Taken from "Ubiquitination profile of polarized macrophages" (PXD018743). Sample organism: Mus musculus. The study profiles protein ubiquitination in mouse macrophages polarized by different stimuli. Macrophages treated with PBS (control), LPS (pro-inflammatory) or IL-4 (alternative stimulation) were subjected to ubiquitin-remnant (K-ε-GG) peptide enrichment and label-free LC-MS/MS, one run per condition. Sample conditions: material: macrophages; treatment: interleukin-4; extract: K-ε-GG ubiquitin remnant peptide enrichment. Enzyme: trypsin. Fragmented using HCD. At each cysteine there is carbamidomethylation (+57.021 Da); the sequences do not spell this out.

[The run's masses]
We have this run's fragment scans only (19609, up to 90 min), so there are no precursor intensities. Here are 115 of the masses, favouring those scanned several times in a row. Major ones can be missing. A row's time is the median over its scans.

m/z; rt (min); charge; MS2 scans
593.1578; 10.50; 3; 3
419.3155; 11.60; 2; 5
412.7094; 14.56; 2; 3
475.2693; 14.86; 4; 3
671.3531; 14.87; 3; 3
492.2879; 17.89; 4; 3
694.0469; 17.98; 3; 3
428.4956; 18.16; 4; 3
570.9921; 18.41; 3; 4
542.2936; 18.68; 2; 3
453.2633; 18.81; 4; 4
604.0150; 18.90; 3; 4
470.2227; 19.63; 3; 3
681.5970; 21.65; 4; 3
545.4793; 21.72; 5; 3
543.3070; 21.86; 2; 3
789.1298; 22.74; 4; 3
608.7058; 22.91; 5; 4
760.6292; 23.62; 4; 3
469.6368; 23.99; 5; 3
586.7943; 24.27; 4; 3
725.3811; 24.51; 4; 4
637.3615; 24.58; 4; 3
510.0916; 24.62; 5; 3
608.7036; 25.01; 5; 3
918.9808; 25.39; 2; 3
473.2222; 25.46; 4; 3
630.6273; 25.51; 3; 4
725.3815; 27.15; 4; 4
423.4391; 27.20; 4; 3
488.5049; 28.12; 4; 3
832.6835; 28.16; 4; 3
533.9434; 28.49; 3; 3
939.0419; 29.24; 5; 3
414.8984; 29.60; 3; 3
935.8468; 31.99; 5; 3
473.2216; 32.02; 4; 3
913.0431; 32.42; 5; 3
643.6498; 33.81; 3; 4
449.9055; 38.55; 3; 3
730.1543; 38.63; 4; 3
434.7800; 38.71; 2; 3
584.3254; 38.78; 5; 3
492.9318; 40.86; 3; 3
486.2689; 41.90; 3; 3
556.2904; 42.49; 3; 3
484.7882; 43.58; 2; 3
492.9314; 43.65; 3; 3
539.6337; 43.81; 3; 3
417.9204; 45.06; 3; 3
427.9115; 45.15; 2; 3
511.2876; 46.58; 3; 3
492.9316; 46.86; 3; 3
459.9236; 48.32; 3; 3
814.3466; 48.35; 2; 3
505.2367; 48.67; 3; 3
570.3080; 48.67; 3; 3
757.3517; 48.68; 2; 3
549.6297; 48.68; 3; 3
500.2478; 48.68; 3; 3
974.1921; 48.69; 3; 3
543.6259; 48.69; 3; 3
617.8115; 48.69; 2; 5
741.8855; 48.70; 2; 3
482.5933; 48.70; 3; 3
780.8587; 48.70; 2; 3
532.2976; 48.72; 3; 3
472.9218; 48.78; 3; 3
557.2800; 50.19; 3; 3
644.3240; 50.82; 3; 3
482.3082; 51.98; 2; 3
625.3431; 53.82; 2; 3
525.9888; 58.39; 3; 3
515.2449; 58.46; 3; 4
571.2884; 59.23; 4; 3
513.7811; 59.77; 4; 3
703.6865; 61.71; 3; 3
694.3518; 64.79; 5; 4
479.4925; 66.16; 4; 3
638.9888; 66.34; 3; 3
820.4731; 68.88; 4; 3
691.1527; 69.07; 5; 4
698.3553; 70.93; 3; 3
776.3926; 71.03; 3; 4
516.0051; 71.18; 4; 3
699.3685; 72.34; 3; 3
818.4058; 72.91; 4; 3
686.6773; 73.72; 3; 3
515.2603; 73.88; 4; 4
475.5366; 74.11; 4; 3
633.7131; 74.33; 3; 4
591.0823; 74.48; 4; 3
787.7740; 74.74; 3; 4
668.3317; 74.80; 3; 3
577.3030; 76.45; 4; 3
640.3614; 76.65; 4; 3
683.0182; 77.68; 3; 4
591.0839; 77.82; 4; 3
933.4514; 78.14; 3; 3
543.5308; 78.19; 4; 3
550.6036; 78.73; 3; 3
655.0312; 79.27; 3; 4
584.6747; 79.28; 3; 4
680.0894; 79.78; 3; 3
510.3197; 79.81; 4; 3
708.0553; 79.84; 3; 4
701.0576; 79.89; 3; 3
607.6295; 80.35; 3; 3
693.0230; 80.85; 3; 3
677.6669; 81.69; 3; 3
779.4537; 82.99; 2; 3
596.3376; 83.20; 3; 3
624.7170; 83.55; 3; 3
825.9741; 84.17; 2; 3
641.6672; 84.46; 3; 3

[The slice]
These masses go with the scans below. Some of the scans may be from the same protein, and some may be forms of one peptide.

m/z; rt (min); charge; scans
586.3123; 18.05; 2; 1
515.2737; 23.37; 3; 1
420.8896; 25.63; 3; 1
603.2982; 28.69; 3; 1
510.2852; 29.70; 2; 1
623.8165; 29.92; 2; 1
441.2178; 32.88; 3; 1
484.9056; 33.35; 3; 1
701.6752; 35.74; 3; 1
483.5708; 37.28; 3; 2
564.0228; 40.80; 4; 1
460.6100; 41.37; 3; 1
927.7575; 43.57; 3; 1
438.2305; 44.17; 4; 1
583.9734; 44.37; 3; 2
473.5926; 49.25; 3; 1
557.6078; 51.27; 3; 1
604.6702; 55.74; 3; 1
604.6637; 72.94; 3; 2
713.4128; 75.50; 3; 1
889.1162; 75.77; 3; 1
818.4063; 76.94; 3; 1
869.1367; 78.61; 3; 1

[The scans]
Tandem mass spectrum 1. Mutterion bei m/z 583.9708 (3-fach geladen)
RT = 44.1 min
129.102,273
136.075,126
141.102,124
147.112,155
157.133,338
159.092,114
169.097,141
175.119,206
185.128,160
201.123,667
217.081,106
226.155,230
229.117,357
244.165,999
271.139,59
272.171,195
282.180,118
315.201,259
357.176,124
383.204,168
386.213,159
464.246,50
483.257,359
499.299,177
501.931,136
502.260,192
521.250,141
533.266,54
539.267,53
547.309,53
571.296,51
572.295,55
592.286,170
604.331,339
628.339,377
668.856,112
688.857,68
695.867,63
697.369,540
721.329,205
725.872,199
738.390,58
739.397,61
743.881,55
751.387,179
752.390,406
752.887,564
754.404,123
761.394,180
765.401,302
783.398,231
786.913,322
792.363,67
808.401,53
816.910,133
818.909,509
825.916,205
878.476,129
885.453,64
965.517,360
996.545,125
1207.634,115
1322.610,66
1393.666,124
Explained peaks:
175.119 → y1 +R
272.171 → y2 +P
386.213 → y3 +N
499.299 → y4 +L
628.339 → y5 +E
765.401 → y6 +H
383.204 → y6++
878.476 → y7 +L
965.517 → y8 +S
483.257 → y8++
1207.634 → y9 +K[GG]
604.331 → y9++
697.369 → y10++ +W
761.394 → y11++ +Q
825.916 → y12++ +E
229.117 → b2 +VE
357.176 → b3 +Q
688.857 → y10-NH3++
752.390 → y11-H2O++
752.887 → y11-NH3++
816.910 → y12-H2O++
201.123 → a2
159.092 → W immonium
Match: VEQWK[GG]SLHELNPR
Conf.: 99%

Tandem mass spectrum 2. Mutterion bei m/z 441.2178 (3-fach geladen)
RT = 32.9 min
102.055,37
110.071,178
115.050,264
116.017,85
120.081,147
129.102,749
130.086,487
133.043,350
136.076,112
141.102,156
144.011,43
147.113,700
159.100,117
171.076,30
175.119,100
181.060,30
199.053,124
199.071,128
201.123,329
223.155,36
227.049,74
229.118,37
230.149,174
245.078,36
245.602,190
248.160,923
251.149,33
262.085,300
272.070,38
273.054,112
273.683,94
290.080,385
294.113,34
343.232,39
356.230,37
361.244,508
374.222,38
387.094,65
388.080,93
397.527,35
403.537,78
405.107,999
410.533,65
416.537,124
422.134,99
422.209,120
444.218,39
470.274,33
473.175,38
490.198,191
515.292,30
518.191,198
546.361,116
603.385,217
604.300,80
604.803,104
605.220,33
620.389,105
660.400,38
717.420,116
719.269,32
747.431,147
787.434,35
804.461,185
Explained peaks:
147.113 → y1 +K
248.160 → y2 +T
361.244 → y3 +L
603.385 → y4 +K[GG]
717.420 → y5 +N
804.461 → y6 +S
290.080 → b2 +CE
405.107 → b3 +D
518.191 → b4 +I
605.220 → b5 +S
719.269 → b6 +N
129.102 → y1-H2O
130.086 → y1-NH3
230.149 → y2-H2O
343.232 → y3-H2O
787.434 → y6-NH3
272.070 → b2-H2O
387.094 → b3-H2O
133.043 → a1
262.085 → a2
490.198 → a4
201.123 → int. IS
229.118 → int. DI
245.078 → int. ED
356.230 → int. K[GG]L
444.218 → int. SNK[GG]
470.274 → int. NK[GG]L
102.055 → E immonium
Match: CEDISNK[GG]LTK
Conf.: 99%

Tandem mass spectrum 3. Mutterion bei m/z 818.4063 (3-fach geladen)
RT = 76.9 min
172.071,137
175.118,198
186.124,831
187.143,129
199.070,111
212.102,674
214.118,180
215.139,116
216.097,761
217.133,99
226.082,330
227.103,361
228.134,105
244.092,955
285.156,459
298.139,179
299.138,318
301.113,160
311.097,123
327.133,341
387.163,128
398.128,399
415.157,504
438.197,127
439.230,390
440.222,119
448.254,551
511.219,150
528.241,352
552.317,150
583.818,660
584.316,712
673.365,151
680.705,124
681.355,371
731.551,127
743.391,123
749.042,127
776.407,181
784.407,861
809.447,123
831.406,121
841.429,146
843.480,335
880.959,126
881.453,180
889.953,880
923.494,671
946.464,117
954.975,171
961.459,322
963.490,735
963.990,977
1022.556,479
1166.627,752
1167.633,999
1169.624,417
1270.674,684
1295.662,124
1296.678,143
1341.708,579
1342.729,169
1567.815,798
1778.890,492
Explained peaks:
175.118 → y1 +R
439.230 → y3 +TY
552.317 → y4 +I
681.355 → y5 +E
923.494 → y6 +K[GG]
1022.556 → y7 +V
1169.624 → y8 +F
1270.674 → y9 +T
1341.708 → y10 +A
1567.815 → y12 +PE
784.407 → y12++
841.429 → y13++ +N
1778.890 → y14 +P
889.953 → y14++
963.490 → y15++ +F
244.092 → b2 +NE
301.113 → b3 +G
415.157 → b4 +N
528.241 → b5 +I
880.959 → y14-H2O++
954.975 → y15-NH3++
226.082 → b2-H2O
398.128 → b4-NH3
511.219 → b5-NH3
216.097 → a2
387.163 → a4
172.071 → int. GN
187.143 → int. IT-CO
212.102 → int. PN
215.139 → int. IT
227.103 → int. PE
228.134 → int. NI
285.156 → int. GNI
298.139 → int. PEA
438.197 → int. PNPE
881.453 → y14-H2O++ isotope
963.990 → y15++ isotope
Match: NEGNIFPNPEATFVK[GG]EITYR
Conf.: 99%

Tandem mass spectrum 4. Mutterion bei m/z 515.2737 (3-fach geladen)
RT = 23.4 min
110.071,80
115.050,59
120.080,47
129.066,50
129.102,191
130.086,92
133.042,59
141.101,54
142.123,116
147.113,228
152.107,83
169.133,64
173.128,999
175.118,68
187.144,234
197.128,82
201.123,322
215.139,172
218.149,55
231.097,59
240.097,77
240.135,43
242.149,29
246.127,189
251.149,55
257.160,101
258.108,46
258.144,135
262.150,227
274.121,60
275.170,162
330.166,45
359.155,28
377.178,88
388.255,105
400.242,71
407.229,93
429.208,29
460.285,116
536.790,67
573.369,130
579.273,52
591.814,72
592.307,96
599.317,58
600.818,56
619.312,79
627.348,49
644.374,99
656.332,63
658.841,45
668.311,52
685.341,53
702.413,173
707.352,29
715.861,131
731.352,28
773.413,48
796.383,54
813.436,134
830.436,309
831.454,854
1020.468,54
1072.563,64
Explained peaks:
147.113 → y1 +K
275.170 → y2 +Q
388.255 → y3 +I
644.374 → y5 +QQ
773.413 → y6 +E
830.436 → y7 +G
1072.563 → y8 +K[GG]
536.790 → y8++
600.818 → y9++ +Q
715.861 → y11++ +TE
215.139 → b2 +LT
129.102 → y1-H2O
130.086 → y1-NH3
257.160 → y2-H2O
258.144 → y2-NH3
627.348 → y5-NH3
591.814 → y9-H2O++
592.307 → y9-NH3++
656.332 → y10-H2O++
707.352 → y11-NH3++
197.128 → b2-H2O
187.144 → a2
359.155 → int. TEQ
429.208 → int. K[GG]GE
Match: LTEQK[GG]GEQQIQK
Conf.: 99%

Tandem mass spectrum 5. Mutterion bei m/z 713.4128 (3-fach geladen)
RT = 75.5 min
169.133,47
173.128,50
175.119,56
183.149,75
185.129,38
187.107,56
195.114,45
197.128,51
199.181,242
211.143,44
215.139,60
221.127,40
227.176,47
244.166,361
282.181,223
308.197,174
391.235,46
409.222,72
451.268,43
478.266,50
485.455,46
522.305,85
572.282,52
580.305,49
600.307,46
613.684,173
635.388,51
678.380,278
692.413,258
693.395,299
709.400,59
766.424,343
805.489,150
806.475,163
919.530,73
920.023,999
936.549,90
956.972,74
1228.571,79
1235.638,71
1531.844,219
Explained peaks:
244.166 → y2 +PK
391.235 → y3 +F
478.266 → y4 +S
678.380 → y6 +SL
1531.844 → y13
766.424 → y13++
920.023 → y16++ +PPI
613.684 → y16+++
187.107 → b2 +VS
805.489 → b8
709.400 → y12-NH3++
282.181 → b3-H2O
183.149 → int. LP-CO
195.114 → int. PP
211.143 → int. LP
308.197 → int. LPP
Match: VSLPPIPTVSNIK[GG]SLSFPK
Conf.: 90%

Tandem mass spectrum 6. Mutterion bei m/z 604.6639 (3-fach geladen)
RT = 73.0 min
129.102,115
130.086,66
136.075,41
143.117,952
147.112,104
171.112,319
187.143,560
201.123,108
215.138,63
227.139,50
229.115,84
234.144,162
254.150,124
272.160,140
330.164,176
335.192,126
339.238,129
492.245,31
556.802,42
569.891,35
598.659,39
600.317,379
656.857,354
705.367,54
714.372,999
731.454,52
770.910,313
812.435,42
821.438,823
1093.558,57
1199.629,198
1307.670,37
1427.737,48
Explained peaks:
147.112 → y1 +K
656.857 → y9++
1427.737 → y10 +D
714.372 → y10++
770.910 → y11++ +L
821.438 → y12++ +T
171.112 → b2 +AV
272.160 → b3 +T
129.102 → y1-H2O
130.086 → y1-NH3
705.367 → y10-H2O++
812.435 → y12-H2O++
254.150 → b3-H2O
143.117 → a2
598.659 → precursor-H2O+++
187.143 → int. TL-CO
201.123 → int. VT
215.138 → int. TL
229.115 → int. LD
330.164 → int. TLD
136.075 → Y immonium
Match: AVTLDK[GG]DAYYRRVK
Conf.: 90%

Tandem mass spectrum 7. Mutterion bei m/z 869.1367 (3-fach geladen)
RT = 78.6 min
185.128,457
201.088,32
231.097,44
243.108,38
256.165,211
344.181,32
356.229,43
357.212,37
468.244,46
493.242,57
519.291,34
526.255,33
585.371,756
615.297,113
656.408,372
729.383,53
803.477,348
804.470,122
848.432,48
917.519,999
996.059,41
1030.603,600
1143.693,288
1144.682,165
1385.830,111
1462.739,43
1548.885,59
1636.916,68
Explained peaks:
585.371 → y5
656.408 → y6 +A
803.477 → y7 +F
917.519 → y8 +N
1030.603 → y9 +I
1143.693 → y10 +I
1385.830 → y11 +K[GG]
1548.885 → y12 +Y
996.059 → y16++
185.128 → b2 +IA
256.165 → b3 +A
615.297 → b6 +ETE
468.244 → b5-H2O
201.088 → int. AE
231.097 → int. ET
243.108 → int. NQ
344.181 → int. TEL
356.229 → int. K[GG]I
493.242 → int. SYK[GG]
519.291 → int. YK[GG]I
Match: IAAETELNQSYK[GG]IINFAPSLLR
Conf.: 99%

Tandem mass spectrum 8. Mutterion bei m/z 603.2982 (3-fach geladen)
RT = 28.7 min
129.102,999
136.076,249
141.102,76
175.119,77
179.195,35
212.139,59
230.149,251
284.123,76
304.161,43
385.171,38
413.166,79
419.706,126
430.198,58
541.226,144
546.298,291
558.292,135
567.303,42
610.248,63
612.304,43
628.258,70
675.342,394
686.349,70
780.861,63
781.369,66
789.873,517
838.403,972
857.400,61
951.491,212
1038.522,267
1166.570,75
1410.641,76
Explained peaks:
175.119 → y1 +R
304.161 → y2 +E
546.298 → y3 +K[GG]
675.342 → y4 +E
838.403 → y5 +Y
419.706 → y5++
951.491 → y6 +I
1038.522 → y7 +S
1166.570 → y8 +Q
1410.641 → y10 +DE
789.873 → y12++ +PA
230.149 → b2 +TK
857.400 → b8
780.861 → y12-H2O++
212.139 → b2-H2O
284.123 → int. PAD
413.166 → int. PADE
541.226 → int. PADEQ
628.258 → int. PADEQS
136.076 → Y immonium
781.369 → y12-H2O++ isotope
Match: TKPADEQSIYEK[GG]ER
Conf.: 99%

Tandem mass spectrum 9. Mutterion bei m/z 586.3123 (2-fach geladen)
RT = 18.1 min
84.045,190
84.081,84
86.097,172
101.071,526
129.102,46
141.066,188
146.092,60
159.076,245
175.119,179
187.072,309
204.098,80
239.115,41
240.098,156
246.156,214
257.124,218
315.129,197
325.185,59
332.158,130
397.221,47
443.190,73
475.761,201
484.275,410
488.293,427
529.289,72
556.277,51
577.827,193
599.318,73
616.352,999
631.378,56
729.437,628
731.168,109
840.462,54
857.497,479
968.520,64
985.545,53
Explained peaks:
175.119 → y1 +R
246.156 → y2 +A
488.293 → y3 +K[GG]
616.352 → y4 +Q
729.437 → y5 +I
857.497 → y6 +Q
985.545 → y7 +Q
187.072 → b2 +GE
315.129 → b3 +Q
443.190 → b4 +Q
556.277 → b5 +I
599.318 → y4-NH3
840.462 → y6-NH3
968.520 → y7-NH3
159.076 → a2
257.124 → int. QQ
84.045 → E-H2O immonium
86.097 → L/I immonium
101.071 → Q immonium
Match: GEQQIQK[GG]AR
Conf.: 99%

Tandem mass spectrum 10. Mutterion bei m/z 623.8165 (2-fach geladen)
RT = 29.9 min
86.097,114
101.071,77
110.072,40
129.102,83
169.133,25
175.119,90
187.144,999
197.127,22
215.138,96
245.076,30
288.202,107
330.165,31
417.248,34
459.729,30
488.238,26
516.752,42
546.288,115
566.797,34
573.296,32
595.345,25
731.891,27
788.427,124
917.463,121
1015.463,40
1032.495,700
Explained peaks:
175.119 → y1 +R
288.202 → y2 +L
417.248 → y3 +E
546.288 → y4 +E
788.427 → y5 +K[GG]
917.463 → y6 +E
1032.495 → y7 +D
516.752 → y7++
573.296 → y8++ +I
215.138 → b2 +TI
330.165 → b3 +D
1015.463 → y7-NH3
197.127 → b2-H2O
187.144 → a2
245.076 → int. DE
86.097 → L/I immonium
Match: TIDEK[GG]EELR
Conf.: 99%

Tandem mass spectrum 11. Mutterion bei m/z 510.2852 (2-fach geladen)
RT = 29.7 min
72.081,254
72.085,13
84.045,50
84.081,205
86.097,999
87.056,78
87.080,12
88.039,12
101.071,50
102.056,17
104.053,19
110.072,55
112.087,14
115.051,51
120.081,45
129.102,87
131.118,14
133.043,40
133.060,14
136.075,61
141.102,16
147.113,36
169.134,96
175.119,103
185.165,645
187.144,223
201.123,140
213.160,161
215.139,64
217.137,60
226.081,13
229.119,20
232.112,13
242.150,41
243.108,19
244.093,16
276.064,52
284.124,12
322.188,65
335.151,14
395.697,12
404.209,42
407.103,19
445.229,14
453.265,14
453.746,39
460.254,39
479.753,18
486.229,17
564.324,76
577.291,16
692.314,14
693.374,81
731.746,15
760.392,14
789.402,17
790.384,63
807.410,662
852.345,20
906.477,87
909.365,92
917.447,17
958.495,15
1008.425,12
Explained peaks:
175.119 → y1 +R
322.188 → y2 +F
564.324 → y3 +K[GG]
693.374 → y4 +E
807.410 → y5 +N
404.209 → y5++
906.477 → y6 +V
453.746 → y6++
213.160 → b2 +LV
789.402 → y5-H2O
790.384 → y5-NH3
395.697 → y5-NH3++
445.229 → y6-NH3++
185.165 → a2
226.081 → int. NE-H2O
244.093 → int. NE
486.229 → int. NEK[GG]
72.081 → V immonium
84.045 → E-H2O immonium
86.097 → L/I immonium
87.056 → N immonium
102.056 → E immonium
112.087 → R-NH3 immonium
120.081 → F immonium
Match: LVNEK[GG]FR
Conf.: 99%

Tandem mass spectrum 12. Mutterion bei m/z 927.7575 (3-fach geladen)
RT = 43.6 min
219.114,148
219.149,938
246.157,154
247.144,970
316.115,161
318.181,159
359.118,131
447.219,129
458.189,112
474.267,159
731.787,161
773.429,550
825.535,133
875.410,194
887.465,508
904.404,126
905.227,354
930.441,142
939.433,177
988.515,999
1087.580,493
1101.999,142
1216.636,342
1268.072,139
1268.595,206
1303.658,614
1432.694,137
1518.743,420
Explained peaks:
246.157 → y2 +AR
474.267 → y4 +EV
773.429 → y6 +GK[GG]
887.465 → y7 +N
988.515 → y8 +T
1087.580 → y9 +V
1216.636 → y10 +E
1303.658 → y11 +S
1518.743 → y13 +SQ
875.410 → y15++ +CA
939.433 → y16++ +Q
1268.072 → y22++
247.144 → b2 +VF
318.181 → b3 +A
447.219 → b4 +E
904.404 → b8
930.441 → y16-H2O++
1101.999 → y19-NH3++
219.149 → a2
219.114 → int. FA
316.115 → int. AED
359.118 → int. DQD
458.189 → int. DQDV
Match: VFAEDQDVQCASQSEVTNGK[GG]EVAR
Conf.: 90%

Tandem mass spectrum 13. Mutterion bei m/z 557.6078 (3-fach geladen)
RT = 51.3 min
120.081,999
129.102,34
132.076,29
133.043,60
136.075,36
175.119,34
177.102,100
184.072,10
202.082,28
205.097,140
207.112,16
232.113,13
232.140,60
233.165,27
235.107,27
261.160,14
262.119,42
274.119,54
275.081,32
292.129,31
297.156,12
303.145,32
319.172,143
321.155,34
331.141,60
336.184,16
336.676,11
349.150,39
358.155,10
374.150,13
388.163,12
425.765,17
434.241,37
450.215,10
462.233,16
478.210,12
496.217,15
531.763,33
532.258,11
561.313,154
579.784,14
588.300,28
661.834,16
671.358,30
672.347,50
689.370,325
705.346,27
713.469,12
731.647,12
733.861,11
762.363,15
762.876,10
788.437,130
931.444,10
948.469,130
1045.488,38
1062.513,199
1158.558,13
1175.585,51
Explained peaks:
175.119 → y1 +R
232.140 → y2 +G
319.172 → y3 +S
561.313 → y4 +K[GG]
689.370 → y5 +Q
788.437 → y6 +V
948.469 → y7 +C
1062.513 → y8 +N
531.763 → y8++
1175.585 → y9 +L
588.300 → y9++
661.834 → y10++ +F
705.346 → y11++ +S
733.861 → y12++ +G
205.097 → b2 +FG
262.119 → b3 +G
349.150 → b4 +S
496.217 → b5 +F
671.358 → y5-H2O
672.347 → y5-NH3
336.184 → y5-H2O++
336.676 → y5-NH3++
931.444 → y7-NH3
1045.488 → y8-NH3
1158.558 → y9-NH3
579.784 → y9-NH3++
331.141 → b4-H2O
478.210 → b5-H2O
177.102 → a2
321.155 → a4
184.072 → int. GGS-H2O
202.082 → int. GGS
207.112 → int. SF-CO
233.165 → int. FL-CO
235.107 → int. SF
261.160 → int. FL
274.119 → int. GSF-H2O
275.081 → int. NC
292.129 → int. GSF
374.150 → int. NCV
388.163 → int. LNC
462.233 → int. SFLN
120.081 → F immonium
133.043 → C(cam) immonium
Match: FGGSFLNCVQK[GG]SGR
Conf.: 99%

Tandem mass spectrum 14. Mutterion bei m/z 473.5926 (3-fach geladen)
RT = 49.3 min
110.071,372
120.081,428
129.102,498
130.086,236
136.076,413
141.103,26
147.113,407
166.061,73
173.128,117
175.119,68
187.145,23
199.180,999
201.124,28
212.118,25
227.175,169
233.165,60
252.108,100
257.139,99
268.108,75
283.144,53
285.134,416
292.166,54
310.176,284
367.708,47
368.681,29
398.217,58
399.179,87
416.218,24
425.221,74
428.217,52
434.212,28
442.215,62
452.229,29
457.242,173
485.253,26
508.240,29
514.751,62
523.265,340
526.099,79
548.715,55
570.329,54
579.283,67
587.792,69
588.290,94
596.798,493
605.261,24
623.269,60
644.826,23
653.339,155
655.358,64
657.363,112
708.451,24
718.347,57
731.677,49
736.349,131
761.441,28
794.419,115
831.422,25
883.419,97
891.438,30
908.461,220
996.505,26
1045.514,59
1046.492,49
Explained peaks:
147.113 → y1 +K
310.176 → y2 +Y
457.242 → y3 +F
570.329 → y4 +I
657.363 → y5 +S
794.419 → y6 +H
908.461 → y7 +N
1045.514 → y8 +H
523.265 → y8++
596.798 → y9++ +F
653.339 → y10++ +I
227.175 → b2 +LI
425.221 → b7++
129.102 → y1-H2O
130.086 → y1-NH3
292.166 → y2-H2O
891.438 → y7-NH3
514.751 → y8-NH3++
587.792 → y9-H2O++
588.290 → y9-NH3++
644.826 → y10-NH3++
831.422 → b7-H2O
416.218 → b7-H2O++
199.180 → a2
173.128 → int. SI-CO
201.124 → int. SI
252.108 → int. HN
257.139 → int. FH-CO
285.134 → int. FH
398.217 → int. IFH
399.179 → int. FHN
485.253 → int. HSIF
110.071 → H immonium
120.081 → F immonium
136.076 → Y immonium
Match: LIFHNHSIFYK
Conf.: 99%

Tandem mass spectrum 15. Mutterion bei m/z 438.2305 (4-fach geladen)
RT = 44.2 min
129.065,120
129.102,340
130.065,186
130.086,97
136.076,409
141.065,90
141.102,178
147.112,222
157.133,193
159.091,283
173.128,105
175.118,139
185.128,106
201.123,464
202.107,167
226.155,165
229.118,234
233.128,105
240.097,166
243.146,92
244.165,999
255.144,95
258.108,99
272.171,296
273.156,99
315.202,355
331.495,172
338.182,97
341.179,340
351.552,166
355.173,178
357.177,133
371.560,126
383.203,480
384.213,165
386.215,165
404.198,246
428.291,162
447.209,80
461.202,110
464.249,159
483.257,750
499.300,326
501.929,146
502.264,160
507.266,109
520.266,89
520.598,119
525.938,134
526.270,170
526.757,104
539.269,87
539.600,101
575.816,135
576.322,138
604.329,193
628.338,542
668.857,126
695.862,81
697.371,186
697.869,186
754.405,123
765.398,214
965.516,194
The same neutral mass as scan 1, in a different charge state and at about the same time. The peaks in common include scan 1's y4, y5, y6, y6++, y8, y8++, y9++ and y10++.
Explained peaks:
175.118 → y1 +R
272.171 → y2 +P
386.215 → y3 +N
499.300 → y4 +L
628.338 → y5 +E
765.398 → y6 +H
383.203 → y6++
965.516 → y8 +SL
483.257 → y8++
604.329 → y9++ +K[GG]
697.371 → y10++ +W
229.118 → b2 +VE
357.177 → b3 +Q
525.938 → b12+++
255.144 → y2-NH3
201.123 → a2
338.182 → int. SLH
159.091 → W immonium
526.270 → b12+++ isotope
697.869 → y10++ isotope
Match: VEQWK[GG]SLHELNPR
Conf.: 99%

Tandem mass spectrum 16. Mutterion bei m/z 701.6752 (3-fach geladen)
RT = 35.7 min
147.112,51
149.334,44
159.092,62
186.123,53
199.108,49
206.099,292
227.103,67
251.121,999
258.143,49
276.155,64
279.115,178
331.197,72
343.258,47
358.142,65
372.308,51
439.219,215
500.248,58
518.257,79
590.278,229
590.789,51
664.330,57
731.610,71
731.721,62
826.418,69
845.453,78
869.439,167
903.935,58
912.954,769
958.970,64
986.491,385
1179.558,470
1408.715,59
Explained peaks:
147.112 → y1 +K
276.155 → y2 +E
439.219 → y3 +Y
1179.558 → y10
590.278 → y10++
1408.715 → y12 +TK
869.439 → y14++ +SK[GG]
912.954 → y15++ +S
986.491 → y16++ +F
279.115 → b2 +MF
258.143 → y2-H2O
903.935 → y15-H2O++
251.121 → a2
518.257 → int. SSK[GG]T
Match: MFSSK[GG]TKPADEQSIYEK
Conf.: 70%
Lower-ranked matches: MFSSKTK[GG]PADEQSIYEK (prob. 30%)
Same sequence; the site is what is uncertain.

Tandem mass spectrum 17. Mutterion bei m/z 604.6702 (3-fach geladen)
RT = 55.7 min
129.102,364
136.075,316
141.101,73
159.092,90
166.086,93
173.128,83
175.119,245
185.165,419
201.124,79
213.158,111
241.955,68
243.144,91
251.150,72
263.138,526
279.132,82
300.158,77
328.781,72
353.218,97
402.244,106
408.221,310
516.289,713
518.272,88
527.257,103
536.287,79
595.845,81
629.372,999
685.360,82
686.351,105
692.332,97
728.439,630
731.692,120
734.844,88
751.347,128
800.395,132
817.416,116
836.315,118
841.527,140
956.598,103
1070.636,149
Explained peaks:
175.119 → y1 +R
402.244 → y3 +LN
516.289 → y4 +N
629.372 → y5 +I
728.439 → y6 +V
841.527 → y7 +L
300.158 → b3 +EGI
Match: EGIVK[GG]QDSLVINLNR
Conf.: 99%

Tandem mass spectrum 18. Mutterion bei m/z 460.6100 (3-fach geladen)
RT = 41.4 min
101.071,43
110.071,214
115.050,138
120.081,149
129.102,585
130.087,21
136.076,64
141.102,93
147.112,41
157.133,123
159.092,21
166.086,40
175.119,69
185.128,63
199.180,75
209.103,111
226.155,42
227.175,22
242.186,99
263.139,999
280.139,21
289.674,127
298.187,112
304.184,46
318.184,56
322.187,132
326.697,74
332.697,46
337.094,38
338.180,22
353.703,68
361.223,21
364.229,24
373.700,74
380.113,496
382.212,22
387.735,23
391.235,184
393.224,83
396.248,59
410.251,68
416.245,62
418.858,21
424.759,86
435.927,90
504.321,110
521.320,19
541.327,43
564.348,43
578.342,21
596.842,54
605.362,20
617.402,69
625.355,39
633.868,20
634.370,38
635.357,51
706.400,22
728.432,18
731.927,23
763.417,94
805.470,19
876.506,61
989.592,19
Explained peaks:
166.086 → y1 +F
263.139 → y2 +P
391.235 → y3 +K
504.321 → y4 +I
617.402 → y5 +I
633.868 → y10++
185.128 → b2 +IA
322.187 → b3 +H
393.224 → b4 +A
635.357 → b5 +K[GG]
318.184 → b5++
763.417 → b6 +Q
382.212 → b6++
876.506 → b7 +I
989.592 → b8 +I
728.432 → y6-NH3
625.355 → y10-NH3++
373.700 → b6-NH3++
157.133 → a2
199.180 → int. II-CO
209.103 → int. AH
226.155 → int. KP
227.175 → int. II
242.186 → int. IK
280.139 → int. AHA
101.071 → Q immonium
110.071 → H immonium
120.081 → F immonium
Match: IAHAK[GG]QIIKPF
Conf.: 99%

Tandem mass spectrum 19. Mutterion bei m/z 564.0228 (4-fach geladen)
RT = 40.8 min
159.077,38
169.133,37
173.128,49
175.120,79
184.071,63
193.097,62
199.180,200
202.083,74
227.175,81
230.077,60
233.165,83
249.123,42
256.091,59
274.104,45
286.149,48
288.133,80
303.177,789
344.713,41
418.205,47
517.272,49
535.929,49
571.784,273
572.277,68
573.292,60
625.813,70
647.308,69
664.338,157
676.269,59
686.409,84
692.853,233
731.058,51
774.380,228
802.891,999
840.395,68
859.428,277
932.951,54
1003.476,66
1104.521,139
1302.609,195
Explained peaks: no assignments
Match: not identified

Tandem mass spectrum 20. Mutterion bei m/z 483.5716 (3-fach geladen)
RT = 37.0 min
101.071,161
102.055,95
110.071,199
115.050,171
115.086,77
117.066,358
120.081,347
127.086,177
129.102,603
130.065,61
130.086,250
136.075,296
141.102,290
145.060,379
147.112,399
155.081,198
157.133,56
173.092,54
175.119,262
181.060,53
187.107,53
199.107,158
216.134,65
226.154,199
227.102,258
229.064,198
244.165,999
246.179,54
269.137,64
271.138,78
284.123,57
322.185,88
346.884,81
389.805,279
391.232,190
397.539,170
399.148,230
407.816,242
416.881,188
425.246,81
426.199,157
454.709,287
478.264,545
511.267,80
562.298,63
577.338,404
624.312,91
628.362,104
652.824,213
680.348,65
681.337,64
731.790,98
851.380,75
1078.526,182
Explained peaks:
147.112 → y1 +K
244.165 → y2 +P
391.232 → y3 +F
478.264 → y4 +S
577.338 → y5 +V
511.267 → y8++ +DSK[GG]
652.824 → y11++ +PEG
681.337 → y12++ +G
145.060 → b2 +SG
129.102 → y1-H2O
130.086 → y1-NH3
226.154 → y2-H2O
117.066 → a2
284.123 → int. GPE
399.148 → int. PEGD
102.055 → E immonium
120.081 → F immonium
Match: SGPEGDSK[GG]VSFPK
Conf.: 99%

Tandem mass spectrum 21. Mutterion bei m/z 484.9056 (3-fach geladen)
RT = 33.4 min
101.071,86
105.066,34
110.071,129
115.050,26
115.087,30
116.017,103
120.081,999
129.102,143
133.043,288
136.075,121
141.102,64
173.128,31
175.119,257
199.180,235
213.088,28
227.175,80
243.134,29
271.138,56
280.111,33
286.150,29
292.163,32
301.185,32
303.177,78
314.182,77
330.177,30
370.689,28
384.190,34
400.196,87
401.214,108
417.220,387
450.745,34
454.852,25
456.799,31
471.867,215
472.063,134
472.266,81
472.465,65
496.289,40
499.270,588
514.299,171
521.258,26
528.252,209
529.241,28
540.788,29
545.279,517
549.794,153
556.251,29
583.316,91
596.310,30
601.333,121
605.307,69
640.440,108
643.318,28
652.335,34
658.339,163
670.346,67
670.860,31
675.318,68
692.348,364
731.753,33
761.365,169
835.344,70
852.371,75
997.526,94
Explained peaks:
175.119 → y1 +R
303.177 → y2 +Q
417.220 → y3 +N
545.279 → y4 +Q
692.348 → y5 +F
852.371 → y6 +C
314.182 → b2 +K[GG]A
401.214 → b3 +S
514.299 → b4 +L
601.333 → b5 +S
761.365 → b6 +C
286.150 → y2-NH3
400.196 → y3-NH3
528.252 → y4-NH3
675.318 → y5-NH3
835.344 → y6-NH3
384.190 → b3-NH3
496.289 → b4-H2O
583.316 → b5-H2O
292.163 → b5-H2O++
101.071 → Q immonium
120.081 → F immonium
133.043 → C(cam) immonium
Match: K[GG]ASLSCFQNQR
Conf.: 99%

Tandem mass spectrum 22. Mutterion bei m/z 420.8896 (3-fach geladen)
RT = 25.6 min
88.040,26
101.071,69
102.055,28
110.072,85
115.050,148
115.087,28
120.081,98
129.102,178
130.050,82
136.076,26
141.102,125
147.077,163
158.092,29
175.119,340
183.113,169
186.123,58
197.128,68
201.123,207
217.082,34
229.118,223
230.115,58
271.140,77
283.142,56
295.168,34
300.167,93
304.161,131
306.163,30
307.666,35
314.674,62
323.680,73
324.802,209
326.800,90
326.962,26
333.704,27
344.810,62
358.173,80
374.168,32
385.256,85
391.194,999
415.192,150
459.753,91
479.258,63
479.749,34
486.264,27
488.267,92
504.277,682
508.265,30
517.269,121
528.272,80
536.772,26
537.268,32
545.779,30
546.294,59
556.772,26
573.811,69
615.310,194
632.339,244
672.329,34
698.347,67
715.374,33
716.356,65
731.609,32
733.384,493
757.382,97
Explained peaks:
175.119 → y1 +R
304.161 → y2 +E
391.194 → y3 +S
504.277 → y4 +I
632.339 → y5 +Q
733.384 → y6 +T
488.267 → y7++ +K[GG]
229.118 → b2 +LD
757.382 → b6
479.258 → b8++ +IS
158.092 → y1-NH3
374.168 → y3-NH3
486.264 → y4-H2O
615.310 → y5-NH3
307.666 → y5-H2O++
715.374 → y6-H2O
716.356 → y6-NH3
479.749 → y7-NH3++
508.265 → y8-NH3++
306.163 → b5-H2O++
201.123 → a2
217.082 → int. SE
230.115 → int. TQ
300.167 → int. GK[GG]
415.192 → int. DGK[GG]
88.040 → D immonium
101.071 → Q immonium
102.055 → E immonium
Match: LDGK[GG]TQISER
Conf.: 99%

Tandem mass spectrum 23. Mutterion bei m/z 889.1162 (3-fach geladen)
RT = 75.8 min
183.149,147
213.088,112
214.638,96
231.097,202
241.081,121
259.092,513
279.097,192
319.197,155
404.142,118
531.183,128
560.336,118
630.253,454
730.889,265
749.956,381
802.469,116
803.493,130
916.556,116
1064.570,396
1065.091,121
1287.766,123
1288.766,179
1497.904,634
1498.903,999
Explained peaks: no assignments
Match: no peptide assigned

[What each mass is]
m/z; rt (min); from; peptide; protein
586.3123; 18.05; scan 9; GEQQIQK[GG]AR; Supt16h
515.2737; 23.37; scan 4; LTEQK[GG]GEQQIQK; Supt16h
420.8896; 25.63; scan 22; LDGK[GG]TQISER; Smarcad1
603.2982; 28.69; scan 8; TKPADEQSIYEK[GG]ER; Smarcad1
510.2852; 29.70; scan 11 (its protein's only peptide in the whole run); LVNEK[GG]FR; Septin9 (rests on one peptide)
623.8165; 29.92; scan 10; TIDEK[GG]EELR; Ubap1
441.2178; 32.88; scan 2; CEDISNK[GG]LTK; Smarcad1
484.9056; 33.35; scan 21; K[GG]ASLSCFQNQR; Smarcad1
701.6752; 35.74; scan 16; MFSSK[GG]TKPADEQSIYEK (site uncertain); Smarcad1
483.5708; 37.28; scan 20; SGPEGDSK[GG]VSFPK; Ubap1
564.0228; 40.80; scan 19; unassigned; -
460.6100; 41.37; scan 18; IAHAK[GG]QIIKPF; Smarcad1
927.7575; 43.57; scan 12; VFAEDQDVQCASQSEVTNGK[GG]EVAR; Smarcad1
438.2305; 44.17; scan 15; VEQWK[GG]SLHELNPR; QNG1
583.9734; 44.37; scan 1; VEQWK[GG]SLHELNPR; QNG1
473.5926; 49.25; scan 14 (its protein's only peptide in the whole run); LIFHNHSIFYK; Sp100 (rests on one peptide)
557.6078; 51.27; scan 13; FGGSFLNCVQK[GG]SGR; QNG1
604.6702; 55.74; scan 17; EGIVK[GG]QDSLVINLNR; Supt16h
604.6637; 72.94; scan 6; AVTLDK[GG]DAYYRRVK; Supt16h
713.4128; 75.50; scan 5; VSLPPIPTVSNIK[GG]SLSFPK; Ubap1
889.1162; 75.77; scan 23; unassigned; -
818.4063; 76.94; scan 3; NEGNIFPNPEATFVK[GG]EITYR; Supt16h
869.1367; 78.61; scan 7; IAAETELNQSYK[GG]IINFAPSLLR; Ipo8

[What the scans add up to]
- Scans 1, 13 and 15: 2 peptides of Queuosine 5'-phosphate N-glycosylase/hydrolase (QNG1, G3X8U3). These scans cover residues 44-56 and 161-174 of its 338 residues.
- Scans 2, 8, 12, 16, 18, 21 and 22: 7 peptides of SWI/SNF-related matrix-associated actin-dependent regulator of chromatin subfamily A containing DEAD/H box 1 (Smarcad1, Q04692). These scans cover residues 77-87, 287-310, 457-466, 684-713 and 895-904 of its 1021 residues.
- Scans 3, 4, 6, 9 and 17: 5 peptides of FACT complex subunit SPT16 (Supt16h, Q920B9). These scans cover residues 2-15, 493-506, 582-601 and 643-657 of its 1047 residues.
- Scans 5, 10 and 20: 3 peptides of Ubiquitin-associated protein 1 (Ubap1, Q8BH48). These scans cover residues 94-106, 173-181 and 252-270 of its 502 residues.